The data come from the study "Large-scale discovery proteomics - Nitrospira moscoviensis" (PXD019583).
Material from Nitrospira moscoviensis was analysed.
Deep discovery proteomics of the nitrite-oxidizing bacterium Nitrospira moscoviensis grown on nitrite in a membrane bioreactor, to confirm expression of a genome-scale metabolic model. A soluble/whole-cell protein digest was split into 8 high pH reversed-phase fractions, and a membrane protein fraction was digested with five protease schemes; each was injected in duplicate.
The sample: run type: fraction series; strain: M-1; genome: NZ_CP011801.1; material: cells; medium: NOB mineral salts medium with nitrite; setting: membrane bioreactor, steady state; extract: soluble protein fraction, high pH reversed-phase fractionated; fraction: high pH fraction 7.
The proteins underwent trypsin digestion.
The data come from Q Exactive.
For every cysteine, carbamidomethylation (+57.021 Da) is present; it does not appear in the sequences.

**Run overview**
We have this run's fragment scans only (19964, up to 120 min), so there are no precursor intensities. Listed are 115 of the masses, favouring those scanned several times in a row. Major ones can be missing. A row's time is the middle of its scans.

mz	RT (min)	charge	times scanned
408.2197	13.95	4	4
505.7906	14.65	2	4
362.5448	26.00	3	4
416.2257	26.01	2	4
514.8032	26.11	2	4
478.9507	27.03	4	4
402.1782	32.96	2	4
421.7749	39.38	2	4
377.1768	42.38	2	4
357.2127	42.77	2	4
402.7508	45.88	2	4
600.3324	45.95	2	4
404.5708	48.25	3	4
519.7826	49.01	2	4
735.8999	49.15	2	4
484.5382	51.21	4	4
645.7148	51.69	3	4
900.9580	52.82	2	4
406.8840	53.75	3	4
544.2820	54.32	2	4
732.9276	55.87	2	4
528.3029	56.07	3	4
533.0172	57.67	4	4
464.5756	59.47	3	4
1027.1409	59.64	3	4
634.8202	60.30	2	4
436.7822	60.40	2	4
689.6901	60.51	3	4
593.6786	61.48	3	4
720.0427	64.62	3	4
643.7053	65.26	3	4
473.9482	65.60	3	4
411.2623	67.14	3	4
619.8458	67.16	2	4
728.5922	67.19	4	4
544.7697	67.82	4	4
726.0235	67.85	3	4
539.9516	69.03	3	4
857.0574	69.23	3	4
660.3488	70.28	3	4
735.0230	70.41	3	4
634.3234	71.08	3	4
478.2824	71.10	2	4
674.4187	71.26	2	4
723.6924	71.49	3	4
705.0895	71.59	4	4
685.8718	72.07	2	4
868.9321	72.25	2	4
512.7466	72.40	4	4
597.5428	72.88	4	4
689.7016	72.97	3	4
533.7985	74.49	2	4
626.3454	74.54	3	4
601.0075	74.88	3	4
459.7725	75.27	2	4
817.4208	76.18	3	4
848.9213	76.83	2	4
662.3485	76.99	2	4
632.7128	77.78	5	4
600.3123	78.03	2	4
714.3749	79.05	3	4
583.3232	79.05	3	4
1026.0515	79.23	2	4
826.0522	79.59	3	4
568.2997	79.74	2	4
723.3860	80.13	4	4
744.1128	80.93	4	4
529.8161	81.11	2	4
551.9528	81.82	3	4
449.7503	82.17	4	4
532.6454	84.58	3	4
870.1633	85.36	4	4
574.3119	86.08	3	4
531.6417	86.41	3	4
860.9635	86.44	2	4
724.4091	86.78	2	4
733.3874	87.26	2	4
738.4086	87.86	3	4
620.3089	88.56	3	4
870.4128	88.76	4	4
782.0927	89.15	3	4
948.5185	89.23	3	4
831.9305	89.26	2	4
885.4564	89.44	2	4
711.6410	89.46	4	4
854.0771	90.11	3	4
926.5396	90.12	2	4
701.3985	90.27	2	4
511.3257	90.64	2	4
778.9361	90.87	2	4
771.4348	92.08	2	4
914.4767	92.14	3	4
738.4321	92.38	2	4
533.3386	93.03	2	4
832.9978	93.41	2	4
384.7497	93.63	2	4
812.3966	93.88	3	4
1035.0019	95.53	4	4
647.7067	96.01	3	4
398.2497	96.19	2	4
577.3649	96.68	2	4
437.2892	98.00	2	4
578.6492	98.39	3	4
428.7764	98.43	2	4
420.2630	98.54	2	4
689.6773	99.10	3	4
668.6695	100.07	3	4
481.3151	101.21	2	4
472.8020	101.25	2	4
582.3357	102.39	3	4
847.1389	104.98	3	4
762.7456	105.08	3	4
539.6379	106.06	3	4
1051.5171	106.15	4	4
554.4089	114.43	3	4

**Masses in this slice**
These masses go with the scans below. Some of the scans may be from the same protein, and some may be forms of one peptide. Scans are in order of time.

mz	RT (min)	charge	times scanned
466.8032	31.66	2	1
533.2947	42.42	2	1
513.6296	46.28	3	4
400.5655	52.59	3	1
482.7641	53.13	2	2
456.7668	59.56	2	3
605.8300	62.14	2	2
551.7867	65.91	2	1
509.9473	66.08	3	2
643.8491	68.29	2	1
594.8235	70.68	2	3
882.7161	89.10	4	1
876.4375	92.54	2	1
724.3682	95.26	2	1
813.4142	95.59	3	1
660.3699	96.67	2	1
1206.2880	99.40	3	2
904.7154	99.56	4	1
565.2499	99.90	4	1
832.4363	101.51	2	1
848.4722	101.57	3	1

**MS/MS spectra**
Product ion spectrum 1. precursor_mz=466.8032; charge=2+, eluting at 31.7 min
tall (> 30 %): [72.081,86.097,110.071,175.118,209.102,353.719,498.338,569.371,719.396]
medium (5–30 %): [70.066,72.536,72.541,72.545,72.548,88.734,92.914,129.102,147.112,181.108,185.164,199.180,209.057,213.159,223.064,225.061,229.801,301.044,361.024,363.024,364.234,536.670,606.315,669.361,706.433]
Labelled peaks:
y1 175.118
y4 498.338
y5 569.371
y6 706.433
y6 2+ 353.719
b3 364.234
a2 199.180
internal HA-CO 181.108
internal HA 209.102
P immonium 70.066
L/I immonium 86.097
H immonium 110.071
ID: ILHAPILR, probable

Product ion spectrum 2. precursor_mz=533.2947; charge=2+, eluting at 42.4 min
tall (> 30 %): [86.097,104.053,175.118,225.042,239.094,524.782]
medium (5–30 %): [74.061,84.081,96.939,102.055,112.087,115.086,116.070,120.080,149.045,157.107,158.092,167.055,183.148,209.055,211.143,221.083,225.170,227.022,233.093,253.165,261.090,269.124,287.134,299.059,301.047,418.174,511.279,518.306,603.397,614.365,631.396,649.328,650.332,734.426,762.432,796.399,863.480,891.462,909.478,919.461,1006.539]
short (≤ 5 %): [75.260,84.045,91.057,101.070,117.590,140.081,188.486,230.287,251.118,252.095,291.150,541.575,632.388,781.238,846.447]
Labelled peaks:
y1 175.118
y5 649.328
y6 796.399
y7 909.478
b4 518.306
b5 631.396
b6 762.432
b7 891.462
y1-H2O 157.107
y1-NH3 158.092
y2-NH3 287.134
y3-NH3 418.174
b2-NH3 253.165
b5-NH3 614.365
a5 603.397
a7 863.480
parent-NH3 2+ 524.782
internal ME-CO 233.093
internal ME 261.090
T immonium 74.061
E-H2O immonium 84.045
L/I immonium 86.097
E immonium 102.055
M immonium 104.053
R-NH3 immonium 112.087
F immonium 120.080
ID: RLFTIMER, confident

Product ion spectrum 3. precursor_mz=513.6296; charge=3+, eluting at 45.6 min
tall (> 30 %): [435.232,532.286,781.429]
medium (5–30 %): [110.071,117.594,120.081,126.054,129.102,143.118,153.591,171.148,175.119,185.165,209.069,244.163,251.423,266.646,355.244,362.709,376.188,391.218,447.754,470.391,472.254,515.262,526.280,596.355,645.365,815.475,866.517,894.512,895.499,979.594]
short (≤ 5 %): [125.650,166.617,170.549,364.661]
Labelled peaks:
y1 175.119
y3 435.232
y4 532.286
y4 2+ 266.646
y5 645.365
y7 815.475
b3 355.244
b6 596.355
b7 2+ 362.709
b8 781.429
b8 2+ 391.218
b9 894.512
y4-NH3 515.262
a2 171.148
a9 866.517
ID: VVRPSGQGLLPPYR, confident

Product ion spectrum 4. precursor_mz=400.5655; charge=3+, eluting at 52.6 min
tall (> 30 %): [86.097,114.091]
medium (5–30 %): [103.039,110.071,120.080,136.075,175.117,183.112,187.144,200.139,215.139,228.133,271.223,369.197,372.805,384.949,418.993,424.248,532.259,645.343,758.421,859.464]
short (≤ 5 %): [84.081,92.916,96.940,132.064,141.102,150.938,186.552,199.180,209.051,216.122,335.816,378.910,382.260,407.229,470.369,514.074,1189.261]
Labelled peaks:
y1 175.117
y3 369.197
y4 532.259
y5 645.343
y6 758.421
y7 859.464
b2 228.133
b4-H2O 424.248
a2 200.139
internal IT-CO 187.144
internal IT 215.139
L/I immonium 86.097
H immonium 110.071
Y immonium 136.075
ID: INITLLYGHR, confident

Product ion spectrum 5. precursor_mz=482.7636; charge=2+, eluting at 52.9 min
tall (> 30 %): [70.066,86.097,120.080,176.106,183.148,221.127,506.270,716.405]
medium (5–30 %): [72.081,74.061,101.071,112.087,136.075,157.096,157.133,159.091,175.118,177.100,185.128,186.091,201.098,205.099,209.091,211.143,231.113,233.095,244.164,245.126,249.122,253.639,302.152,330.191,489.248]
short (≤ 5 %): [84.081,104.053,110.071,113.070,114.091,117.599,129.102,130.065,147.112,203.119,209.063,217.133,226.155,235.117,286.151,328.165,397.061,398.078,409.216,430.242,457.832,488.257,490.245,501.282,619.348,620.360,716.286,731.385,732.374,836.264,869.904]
Labelled peaks:
y1 175.118
y3 409.216
y4 506.270
y4 2+ 253.639
y5 619.348
y6 716.405
b2 249.122
y2-NH3 245.126
y4-H2O 488.257
y4-NH3 489.248
b2-H2O 231.113
b3-H2O 328.165
a2 221.127
internal PI-CO 183.148
internal PI 211.143
P immonium 70.066
T immonium 74.061
L/I immonium 86.097
R-NH3 immonium 112.087
F immonium 120.080
ID: FTPIPFSR, confident

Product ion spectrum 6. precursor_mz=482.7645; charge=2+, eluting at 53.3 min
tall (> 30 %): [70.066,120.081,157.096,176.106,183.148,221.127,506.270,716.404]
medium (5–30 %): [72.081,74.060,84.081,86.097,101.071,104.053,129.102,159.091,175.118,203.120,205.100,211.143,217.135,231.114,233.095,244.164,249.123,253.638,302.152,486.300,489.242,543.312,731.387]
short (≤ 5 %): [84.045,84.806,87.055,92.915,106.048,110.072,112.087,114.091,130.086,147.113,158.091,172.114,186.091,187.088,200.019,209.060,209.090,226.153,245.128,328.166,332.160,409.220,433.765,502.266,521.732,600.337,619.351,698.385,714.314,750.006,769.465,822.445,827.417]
The same precursor as scan 5 and at about the same time. The peaks in common include scan 5's b2, y1, y3, y4, y4 2+, y5 and y6.
Labelled peaks:
y1 175.118
y3 409.220
y4 506.270
y4 2+ 253.638
y5 619.351
y6 716.404
b2 249.123
y1-NH3 158.091
y4-NH3 489.242
b2-H2O 231.114
b3-H2O 328.166
a2 221.127
internal PI-CO 183.148
internal PI 211.143
internal PF 245.128
internal PFS 332.160
P immonium 70.066
T immonium 74.060
L/I immonium 86.097
R-NH3 immonium 112.087
F immonium 120.081
ID: FTPIPFSR, confident

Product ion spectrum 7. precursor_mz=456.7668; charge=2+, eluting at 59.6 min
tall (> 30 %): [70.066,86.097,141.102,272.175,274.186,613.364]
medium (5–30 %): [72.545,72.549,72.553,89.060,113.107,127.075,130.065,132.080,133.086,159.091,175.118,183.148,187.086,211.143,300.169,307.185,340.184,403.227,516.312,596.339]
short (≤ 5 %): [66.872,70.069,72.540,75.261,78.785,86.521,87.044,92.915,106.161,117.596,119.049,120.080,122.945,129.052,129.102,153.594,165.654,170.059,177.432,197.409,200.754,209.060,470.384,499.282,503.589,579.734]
Labelled peaks:
y1 175.118
y2 274.186
y3 403.227
y4 516.312
y5 613.364
y5 2+ 307.185
b2 300.169
y4-NH3 499.282
y5-NH3 596.339
a2 272.175
internal PI-CO 183.148
internal PI 211.143
internal PIE 340.184
P immonium 70.066
L/I immonium 86.097
W immonium 159.091
ID: LWPIEVR, confident

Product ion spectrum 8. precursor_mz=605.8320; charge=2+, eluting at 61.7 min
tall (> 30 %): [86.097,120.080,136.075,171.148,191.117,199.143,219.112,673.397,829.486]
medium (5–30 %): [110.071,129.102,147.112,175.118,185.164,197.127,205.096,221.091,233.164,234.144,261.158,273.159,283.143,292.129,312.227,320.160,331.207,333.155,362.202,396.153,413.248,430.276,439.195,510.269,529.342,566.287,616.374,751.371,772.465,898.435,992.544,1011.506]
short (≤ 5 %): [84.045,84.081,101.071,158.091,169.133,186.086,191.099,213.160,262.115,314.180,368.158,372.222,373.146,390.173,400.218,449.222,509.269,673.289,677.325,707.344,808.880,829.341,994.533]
Labelled peaks:
y1 175.118
y3 331.207
y4 430.276
y5 529.342
y6 616.374
y7 673.397
y8 772.465
y9 829.486
y10 992.544
b2 219.112
b4 439.195
y1-NH3 158.091
y3-NH3 314.180
y4-NH3 413.248
a2 191.117
internal YG 221.091
internal YGV 320.160
internal FYG 368.158
F immonium 120.080
Y immonium 136.075
ID: AFYGVGSVVGVR, confident
Probably co-isolated: VVLFGQGFGASK (2+), giving y1 147.112, b2 199.143, y2 234.144, b3 312.227, y4 362.202, y5 509.269, y6 566.287, y8 751.371, y9 898.435

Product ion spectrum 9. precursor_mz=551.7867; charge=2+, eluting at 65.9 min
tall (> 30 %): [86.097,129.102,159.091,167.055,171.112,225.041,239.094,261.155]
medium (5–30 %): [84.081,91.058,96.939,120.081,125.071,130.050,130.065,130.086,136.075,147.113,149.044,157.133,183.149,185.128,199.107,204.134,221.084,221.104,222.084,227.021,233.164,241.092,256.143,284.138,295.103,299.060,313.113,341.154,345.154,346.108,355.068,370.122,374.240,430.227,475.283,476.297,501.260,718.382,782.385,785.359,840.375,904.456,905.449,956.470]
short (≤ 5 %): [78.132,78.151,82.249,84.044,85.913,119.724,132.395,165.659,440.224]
Labelled peaks:
y1 147.113
y2 204.134
y3 261.155
y4 374.240
y5 475.283
y7 718.382
y8 904.456
y9 2+ 501.260
b2 199.107
b9 956.470
y1-H2O 129.102
y1-NH3 130.086
a2 171.112
internal GWT 345.154
K-NH3 immonium 84.081
L/I immonium 86.097
W immonium 159.091
ID: TPWGWTIGGK, confident

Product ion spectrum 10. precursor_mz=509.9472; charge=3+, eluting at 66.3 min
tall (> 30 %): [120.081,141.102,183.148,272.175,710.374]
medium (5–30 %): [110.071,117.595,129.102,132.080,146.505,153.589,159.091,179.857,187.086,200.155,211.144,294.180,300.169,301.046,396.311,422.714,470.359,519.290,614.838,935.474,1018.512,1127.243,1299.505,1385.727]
Labelled peaks:
y2 294.180
y4 519.290
y10 2+ 614.838
b2 300.169
y1-H2O 129.102
a2 272.175
F immonium 120.081
W immonium 159.091
ID: LWPIEVRDPQFK, probable

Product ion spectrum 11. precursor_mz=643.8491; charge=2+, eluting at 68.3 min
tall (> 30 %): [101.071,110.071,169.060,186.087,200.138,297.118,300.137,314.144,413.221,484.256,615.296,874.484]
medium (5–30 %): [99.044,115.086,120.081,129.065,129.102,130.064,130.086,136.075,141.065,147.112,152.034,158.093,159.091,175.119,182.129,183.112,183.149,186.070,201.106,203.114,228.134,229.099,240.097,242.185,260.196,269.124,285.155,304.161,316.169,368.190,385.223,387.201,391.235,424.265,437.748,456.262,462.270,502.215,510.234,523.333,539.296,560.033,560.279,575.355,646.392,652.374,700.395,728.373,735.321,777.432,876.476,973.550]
Labelled peaks:
y1 147.112
y2 260.196
y3 391.235
y4 462.270
y5 575.355
y6 646.392
y7 777.432
y8 874.484
y8 2+ 437.748
y9 973.550
b2 186.087
b3 314.144
y1-H2O 129.102
y1-NH3 130.086
y2-H2O 242.185
b2-NH3 169.060
b3-NH3 297.118
a2 158.093
internal QV-CO 200.138
internal PM-CO 201.106
internal QV 228.134
internal PM 229.099
internal PMA 300.137
internal MAL 316.169
internal MALA 387.201
internal PMAL 413.221
internal PMALA 484.256
internal PMALAM 615.296
Q immonium 101.071
ID: GQQVPMALAMLK, confident

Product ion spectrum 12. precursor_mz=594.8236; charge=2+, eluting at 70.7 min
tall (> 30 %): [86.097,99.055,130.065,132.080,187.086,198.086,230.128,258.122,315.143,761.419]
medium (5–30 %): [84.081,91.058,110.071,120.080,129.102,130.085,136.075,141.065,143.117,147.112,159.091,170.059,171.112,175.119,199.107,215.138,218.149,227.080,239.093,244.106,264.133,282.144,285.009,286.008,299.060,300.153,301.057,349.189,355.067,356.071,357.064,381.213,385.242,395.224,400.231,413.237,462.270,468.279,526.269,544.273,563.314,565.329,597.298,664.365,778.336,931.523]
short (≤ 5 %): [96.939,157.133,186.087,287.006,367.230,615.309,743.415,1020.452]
Labelled peaks:
y1 147.112
y2 218.149
y3 349.189
y4 462.270
y5 563.314
y6 664.365
y7 761.419
y7 2+ 381.213
y9 931.523
b2 258.122
b3 315.143
y1-H2O 129.102
y1-NH3 130.085
y7-H2O 743.415
a2 230.128
internal GL-CO 143.117
internal GL 171.112
internal PT 199.107
internal TI 215.138
internal WG 244.106
internal PTT-H2O 282.144
internal PTT 300.153
internal LPTT 413.237
internal PTTIM 544.273
K-NH3 immonium 84.081
L/I immonium 86.097
W immonium 159.091
ID: AWGLPTTIMAK, confident

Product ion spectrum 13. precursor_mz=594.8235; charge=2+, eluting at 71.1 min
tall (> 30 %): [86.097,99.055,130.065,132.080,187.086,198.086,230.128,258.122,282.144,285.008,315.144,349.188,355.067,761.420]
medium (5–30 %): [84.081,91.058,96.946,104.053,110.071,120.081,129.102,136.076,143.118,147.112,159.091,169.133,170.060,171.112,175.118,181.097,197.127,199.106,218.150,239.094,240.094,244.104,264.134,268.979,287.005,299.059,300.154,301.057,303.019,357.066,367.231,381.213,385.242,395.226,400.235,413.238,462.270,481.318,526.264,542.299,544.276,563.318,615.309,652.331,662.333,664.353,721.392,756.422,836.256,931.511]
Same precursor as scan 12 and at about the same time. The peaks in common include that scan's y1, y2, y3, y4, y5, y7, y7 2+ and y9.
Labelled peaks:
y1 147.112
y2 218.150
y3 349.188
y4 462.270
y5 563.318
y7 761.420
y7 2+ 381.213
y9 931.511
b2 258.122
b3 315.144
y1-H2O 129.102
a2 230.128
internal PTT-H2O 282.144
internal PTT 300.154
internal LPTT 413.238
internal PTTIM 544.276
K-NH3 immonium 84.081
L/I immonium 86.097
M immonium 104.053
W immonium 159.091
ID: AWGLPTTIMAK, confident

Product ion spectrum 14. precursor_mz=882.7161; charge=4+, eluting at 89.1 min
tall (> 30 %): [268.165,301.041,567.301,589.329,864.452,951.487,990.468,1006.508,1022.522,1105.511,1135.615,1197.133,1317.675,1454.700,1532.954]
Labelled peaks:
y5 589.329
y9 990.468
y10 1105.511
y12 1317.675
y13 1454.700
y19 2+ 1006.508
b9 951.487
b10 1022.522
b11 1135.615
b3-H2O 268.165
ID: LTADHATIQALPGILTATGQVHLVDSQADLTAER via the M+1 peak, probable

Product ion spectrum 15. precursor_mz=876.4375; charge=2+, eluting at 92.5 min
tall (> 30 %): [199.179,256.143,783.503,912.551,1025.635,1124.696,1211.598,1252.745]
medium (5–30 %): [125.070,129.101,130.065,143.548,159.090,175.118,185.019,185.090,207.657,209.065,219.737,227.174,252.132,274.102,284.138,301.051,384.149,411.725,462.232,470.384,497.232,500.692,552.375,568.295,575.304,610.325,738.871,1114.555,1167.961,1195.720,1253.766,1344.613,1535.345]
Labelled peaks:
y1 175.118
y4 462.232
y5 575.304
y10 1114.555
y11 1211.598
y13-H2O 2+ 738.871
W immonium 159.090
ID: GLSPWPGAYTFLSAER, probable
Probably co-isolated: LIDGTGAVLEPATLLIR (2+), giving b2 227.174, y7 783.503, y8 912.551, y9 1025.635, y10 1124.696

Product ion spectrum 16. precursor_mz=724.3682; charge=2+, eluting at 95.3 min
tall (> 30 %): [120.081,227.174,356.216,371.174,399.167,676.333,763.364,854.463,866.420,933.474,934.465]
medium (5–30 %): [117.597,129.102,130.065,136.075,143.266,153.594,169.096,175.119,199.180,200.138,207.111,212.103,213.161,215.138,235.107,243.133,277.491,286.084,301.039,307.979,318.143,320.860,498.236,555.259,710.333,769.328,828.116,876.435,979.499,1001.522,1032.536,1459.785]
Labelled peaks:
y1 175.119
y5 676.333
y6 763.364
y8 933.474
y9 1032.536
F immonium 120.081
ID: CAALVGLSPEQFR, probable

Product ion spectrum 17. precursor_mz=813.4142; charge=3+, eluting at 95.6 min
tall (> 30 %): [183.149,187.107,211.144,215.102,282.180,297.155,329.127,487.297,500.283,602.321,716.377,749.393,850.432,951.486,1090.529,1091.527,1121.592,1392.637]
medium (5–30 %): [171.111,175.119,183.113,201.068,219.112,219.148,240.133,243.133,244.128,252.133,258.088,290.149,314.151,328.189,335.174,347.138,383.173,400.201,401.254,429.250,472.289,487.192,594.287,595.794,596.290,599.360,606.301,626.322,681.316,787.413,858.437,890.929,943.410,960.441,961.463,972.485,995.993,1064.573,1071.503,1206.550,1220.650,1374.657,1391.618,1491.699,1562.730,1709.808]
Labelled peaks:
y1 175.119
y5 487.297
y6 602.321
y7 749.393
y8 850.432
y9 951.486
y10 1064.573
y11 1121.592
y12 1220.650
b2 215.102
b3 328.189
b5 594.287
b6 681.316
b8 943.410
b9 1071.503
b12 1374.657
a2 187.107
internal HSFD 487.192
ID: DVLEHSFDKFVGITTFDAAGLR, confident

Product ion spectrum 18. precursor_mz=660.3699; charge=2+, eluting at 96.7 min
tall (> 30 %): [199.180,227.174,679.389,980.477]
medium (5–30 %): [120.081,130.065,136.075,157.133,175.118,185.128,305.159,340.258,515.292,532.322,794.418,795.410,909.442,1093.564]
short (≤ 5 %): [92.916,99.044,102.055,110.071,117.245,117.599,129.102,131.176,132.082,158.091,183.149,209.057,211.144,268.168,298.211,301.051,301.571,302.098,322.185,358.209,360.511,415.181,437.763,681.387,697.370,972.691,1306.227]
Labelled peaks:
y1 175.118
y2 322.185
y4 532.322
y5 679.389
y6 794.418
y7 909.442
y8 980.477
y9 1093.564
b2 227.174
b3 340.258
y1-NH3 158.091
y2-NH3 305.159
y4-NH3 515.292
a2 199.180
internal IA-CO 157.133
internal PL-CO 183.149
internal IA 185.128
internal PL 211.144
internal LIA 298.211
internal ADD 302.098
internal FPL 358.209
internal IADD 415.181
F immonium 120.081
ID: ILIADDFPLFR, confident

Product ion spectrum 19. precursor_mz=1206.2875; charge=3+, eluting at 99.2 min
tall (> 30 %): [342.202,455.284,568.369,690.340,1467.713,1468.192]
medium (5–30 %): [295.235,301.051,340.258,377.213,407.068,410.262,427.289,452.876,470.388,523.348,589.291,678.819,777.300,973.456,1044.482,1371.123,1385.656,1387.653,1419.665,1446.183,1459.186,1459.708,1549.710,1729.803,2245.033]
Labelled peaks:
y3 377.213
y5 589.291
y6 690.340
y9 973.456
y10 1044.482
y14 1385.656
y18 1729.803
y29 2+ 1467.713
b3 342.202
b4 455.284
b5 568.369
y29-NH3 2+ 1459.186
a4 427.289
internal LLL 340.258
ID: LLDLLLPPPPPRPGFFDTAGDAAAQAPADTPDTTR via the M+2 peak, likely; alternatively LLDLLLPPPPPRPGFFDTAGDAAAQ[Deamidated]APADTPDTTR via the M+1 peak, unlikely

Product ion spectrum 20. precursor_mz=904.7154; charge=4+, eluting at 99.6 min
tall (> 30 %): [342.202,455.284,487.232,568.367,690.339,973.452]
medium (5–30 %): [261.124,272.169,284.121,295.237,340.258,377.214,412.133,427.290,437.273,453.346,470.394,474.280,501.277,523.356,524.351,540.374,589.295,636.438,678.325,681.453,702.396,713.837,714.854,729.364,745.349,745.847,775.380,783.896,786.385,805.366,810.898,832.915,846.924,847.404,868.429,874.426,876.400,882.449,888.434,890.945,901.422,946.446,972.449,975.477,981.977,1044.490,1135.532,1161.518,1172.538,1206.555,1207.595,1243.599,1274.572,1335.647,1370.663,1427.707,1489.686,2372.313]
Labelled peaks:
y3 377.214
y5 589.295
y6 690.339
y7 805.366
y8 876.400
y9 973.452
y9 2+ 487.232
y10 1044.490
y11 1172.538
y12 1243.599
y27 2+ 1370.663
y28 3+ 946.446
b3 342.202
b4 455.284
b5 568.367
b6 681.453
b4-H2O 437.273
a4 427.290
a5 540.374
internal PAD 284.121
internal LLL 340.258
ID: LLDLLLPPPPPRPGFFDTAGDAAAQAPADTPDTTR via the M+1 peak, probable

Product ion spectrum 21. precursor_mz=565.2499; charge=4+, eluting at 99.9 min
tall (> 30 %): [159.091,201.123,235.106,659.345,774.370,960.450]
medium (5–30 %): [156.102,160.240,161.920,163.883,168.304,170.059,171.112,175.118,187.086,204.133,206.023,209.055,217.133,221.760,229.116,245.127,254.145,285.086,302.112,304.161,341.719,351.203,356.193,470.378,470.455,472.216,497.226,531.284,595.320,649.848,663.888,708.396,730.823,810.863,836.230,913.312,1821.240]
Labelled peaks:
y2 204.133
y3 351.203
y5 595.320
y6 708.396
y13 2+ 810.863
b2 229.116
a2 201.123
ID: DIDFFSMCEHHMLPFFGK, probable

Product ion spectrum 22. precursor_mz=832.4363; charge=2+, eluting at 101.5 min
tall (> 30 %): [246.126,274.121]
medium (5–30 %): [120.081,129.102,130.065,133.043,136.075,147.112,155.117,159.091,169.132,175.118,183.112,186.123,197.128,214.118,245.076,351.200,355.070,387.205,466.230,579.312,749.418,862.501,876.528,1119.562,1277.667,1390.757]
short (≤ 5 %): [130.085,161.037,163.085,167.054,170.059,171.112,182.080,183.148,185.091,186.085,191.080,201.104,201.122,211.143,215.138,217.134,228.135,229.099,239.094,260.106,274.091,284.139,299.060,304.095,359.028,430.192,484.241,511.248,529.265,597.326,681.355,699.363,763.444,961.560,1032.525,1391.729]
Labelled peaks:
y1 147.112
y3 351.200
y4 466.230
y5 579.312
y7 749.418
y8 862.501
y9 961.560
y13 1277.667
y14 1390.757
b2 274.121
b3 387.205
y1-H2O 129.102
y1-NH3 130.085
a1 133.043
a2 246.126
internal LG 171.112
internal LGG 228.135
F immonium 120.081
ID: CILGGSDVLGIIDGFK, confident

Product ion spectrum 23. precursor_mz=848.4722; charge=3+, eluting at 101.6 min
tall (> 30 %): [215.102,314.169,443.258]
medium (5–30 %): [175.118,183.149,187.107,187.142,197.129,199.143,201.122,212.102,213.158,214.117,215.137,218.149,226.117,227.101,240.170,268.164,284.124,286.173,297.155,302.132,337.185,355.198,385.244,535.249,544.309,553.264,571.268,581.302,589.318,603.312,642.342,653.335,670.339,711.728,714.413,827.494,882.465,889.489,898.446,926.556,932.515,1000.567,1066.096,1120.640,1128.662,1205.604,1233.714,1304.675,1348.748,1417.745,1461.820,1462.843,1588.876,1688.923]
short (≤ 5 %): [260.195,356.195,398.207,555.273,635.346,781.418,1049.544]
Labelled peaks:
y2 218.149
y4 443.258
y5 544.309
y7 714.413
y8 827.494
y9 926.556
y11 1120.640
y12 1233.714
y13 1348.748
y14 1461.820
y18 2+ 932.515
y21 2+ 1066.096
b2 215.102
b3 314.169
b20 2+ 1000.567
y2-NH3 201.122
a2 187.107
a3 286.173
internal IT-CO 187.142
internal VP 197.129
internal VV 199.143
internal VI 213.158
internal IT 215.137
internal PQ 226.117
internal PGL 268.164
internal PQA 297.155
internal PGLS 355.198
internal IGIT 385.244
internal PGLSTD 571.268
ID: VDVVPGLSTDVIDLGHVIGITPQAK, confident

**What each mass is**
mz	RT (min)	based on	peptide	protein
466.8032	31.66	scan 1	ILHAPILR	fmt
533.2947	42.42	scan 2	RLFTIMER	hslU
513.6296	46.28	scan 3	VVRPSGQGLLPPYR	Lipoprotein LPP20-like domain-containing protein (A0A0K2GFE9)
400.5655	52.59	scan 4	INITLLYGHR	Uncharacterized protein (A0A0K2GFA2)
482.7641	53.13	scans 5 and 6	FTPIPFSR	pfp
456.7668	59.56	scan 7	LWPIEVR	Lipoprotein LPP20-like domain-containing protein (A0A0K2GFE9)
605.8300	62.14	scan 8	AFYGVGSVVGVR	Lipoprotein (A0A0K2GG27)
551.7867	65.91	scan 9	TPWGWTIGGK	LPS-assembly protein LptD (A0A0K2GA99)
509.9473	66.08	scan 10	LWPIEVRDPQFK	Lipoprotein LPP20-like domain-containing protein (A0A0K2GFE9)
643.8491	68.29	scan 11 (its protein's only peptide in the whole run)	GQQVPMALAMLK	rplV (rests on one peptide)
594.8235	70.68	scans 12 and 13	AWGLPTTIMAK	pfp
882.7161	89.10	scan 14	LTADHATIQALPGILTATGQVHLVDSQADLTAER via the M+1 peak	LPS-assembly protein LptD (A0A0K2GA99)
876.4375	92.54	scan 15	GLSPWPGAYTFLSAER	fmt
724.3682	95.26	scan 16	CAALVGLSPEQFR	pfp
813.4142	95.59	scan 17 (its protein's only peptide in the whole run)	DVLEHSFDKFVGITTFDAAGLR	Lipoprotein (A0A0K2GBP1) (rests on one peptide)
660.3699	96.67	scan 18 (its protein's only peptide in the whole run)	ILIADDFPLFR	Response regulator, LuxR family (A0A0K2GHE4) (rests on one peptide)
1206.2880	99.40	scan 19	LLDLLLPPPPPRPGFFDTAGDAAAQAPADTPDTTR via the M+2 peak (uncertain)	hslU
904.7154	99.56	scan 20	LLDLLLPPPPPRPGFFDTAGDAAAQAPADTPDTTR via the M+1 peak	hslU
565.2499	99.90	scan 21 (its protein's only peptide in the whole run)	DIDFFSMCEHHMLPFFGK	folE (rests on one peptide)
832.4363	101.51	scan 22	CILGGSDVLGIIDGFK	pfp
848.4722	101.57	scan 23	VDVVPGLSTDVIDLGHVIGITPQAK	LPS-assembly protein LptD (A0A0K2GA99)

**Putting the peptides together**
- Scans 1 and 15: 2 peptides of Methionyl-tRNA formyltransferase (fmt, A0A0K2G7B3). These scans cover residues 85-92 and 221-236 of its 308 residues.
- Scans 2, 19 and 20: 2 peptides of ATP-dependent protease ATPase subunit HslU (hslU, A0A0K2G716). These scans cover residues 143-177 and 416-423 of its 465 residues.
- Scans 3, 7 and 10: 3 peptides of Lipoprotein LPP20-like domain-containing protein (NITMOv2_3175, A0A0K2GFE9). These scans cover residues 198-211 and 278-289 of its 376 residues.
- Scans 5, 6, 12, 13, 16 and 22: 4 peptides of Pyrophosphate--fructose 6-phosphate 1-phosphotransferase (pfp, A0A0K2GGX4). These scans cover residues 31-46, 288-298, 344-351 and 396-408 of its 416 residues.
- Scans 9, 14 and 23: 3 peptides of LPS-assembly protein LptD (NITMOv2_1443, A0A0K2GA99). These scans cover residues 75-108, 419-443 and 709-718 of its 813 residues.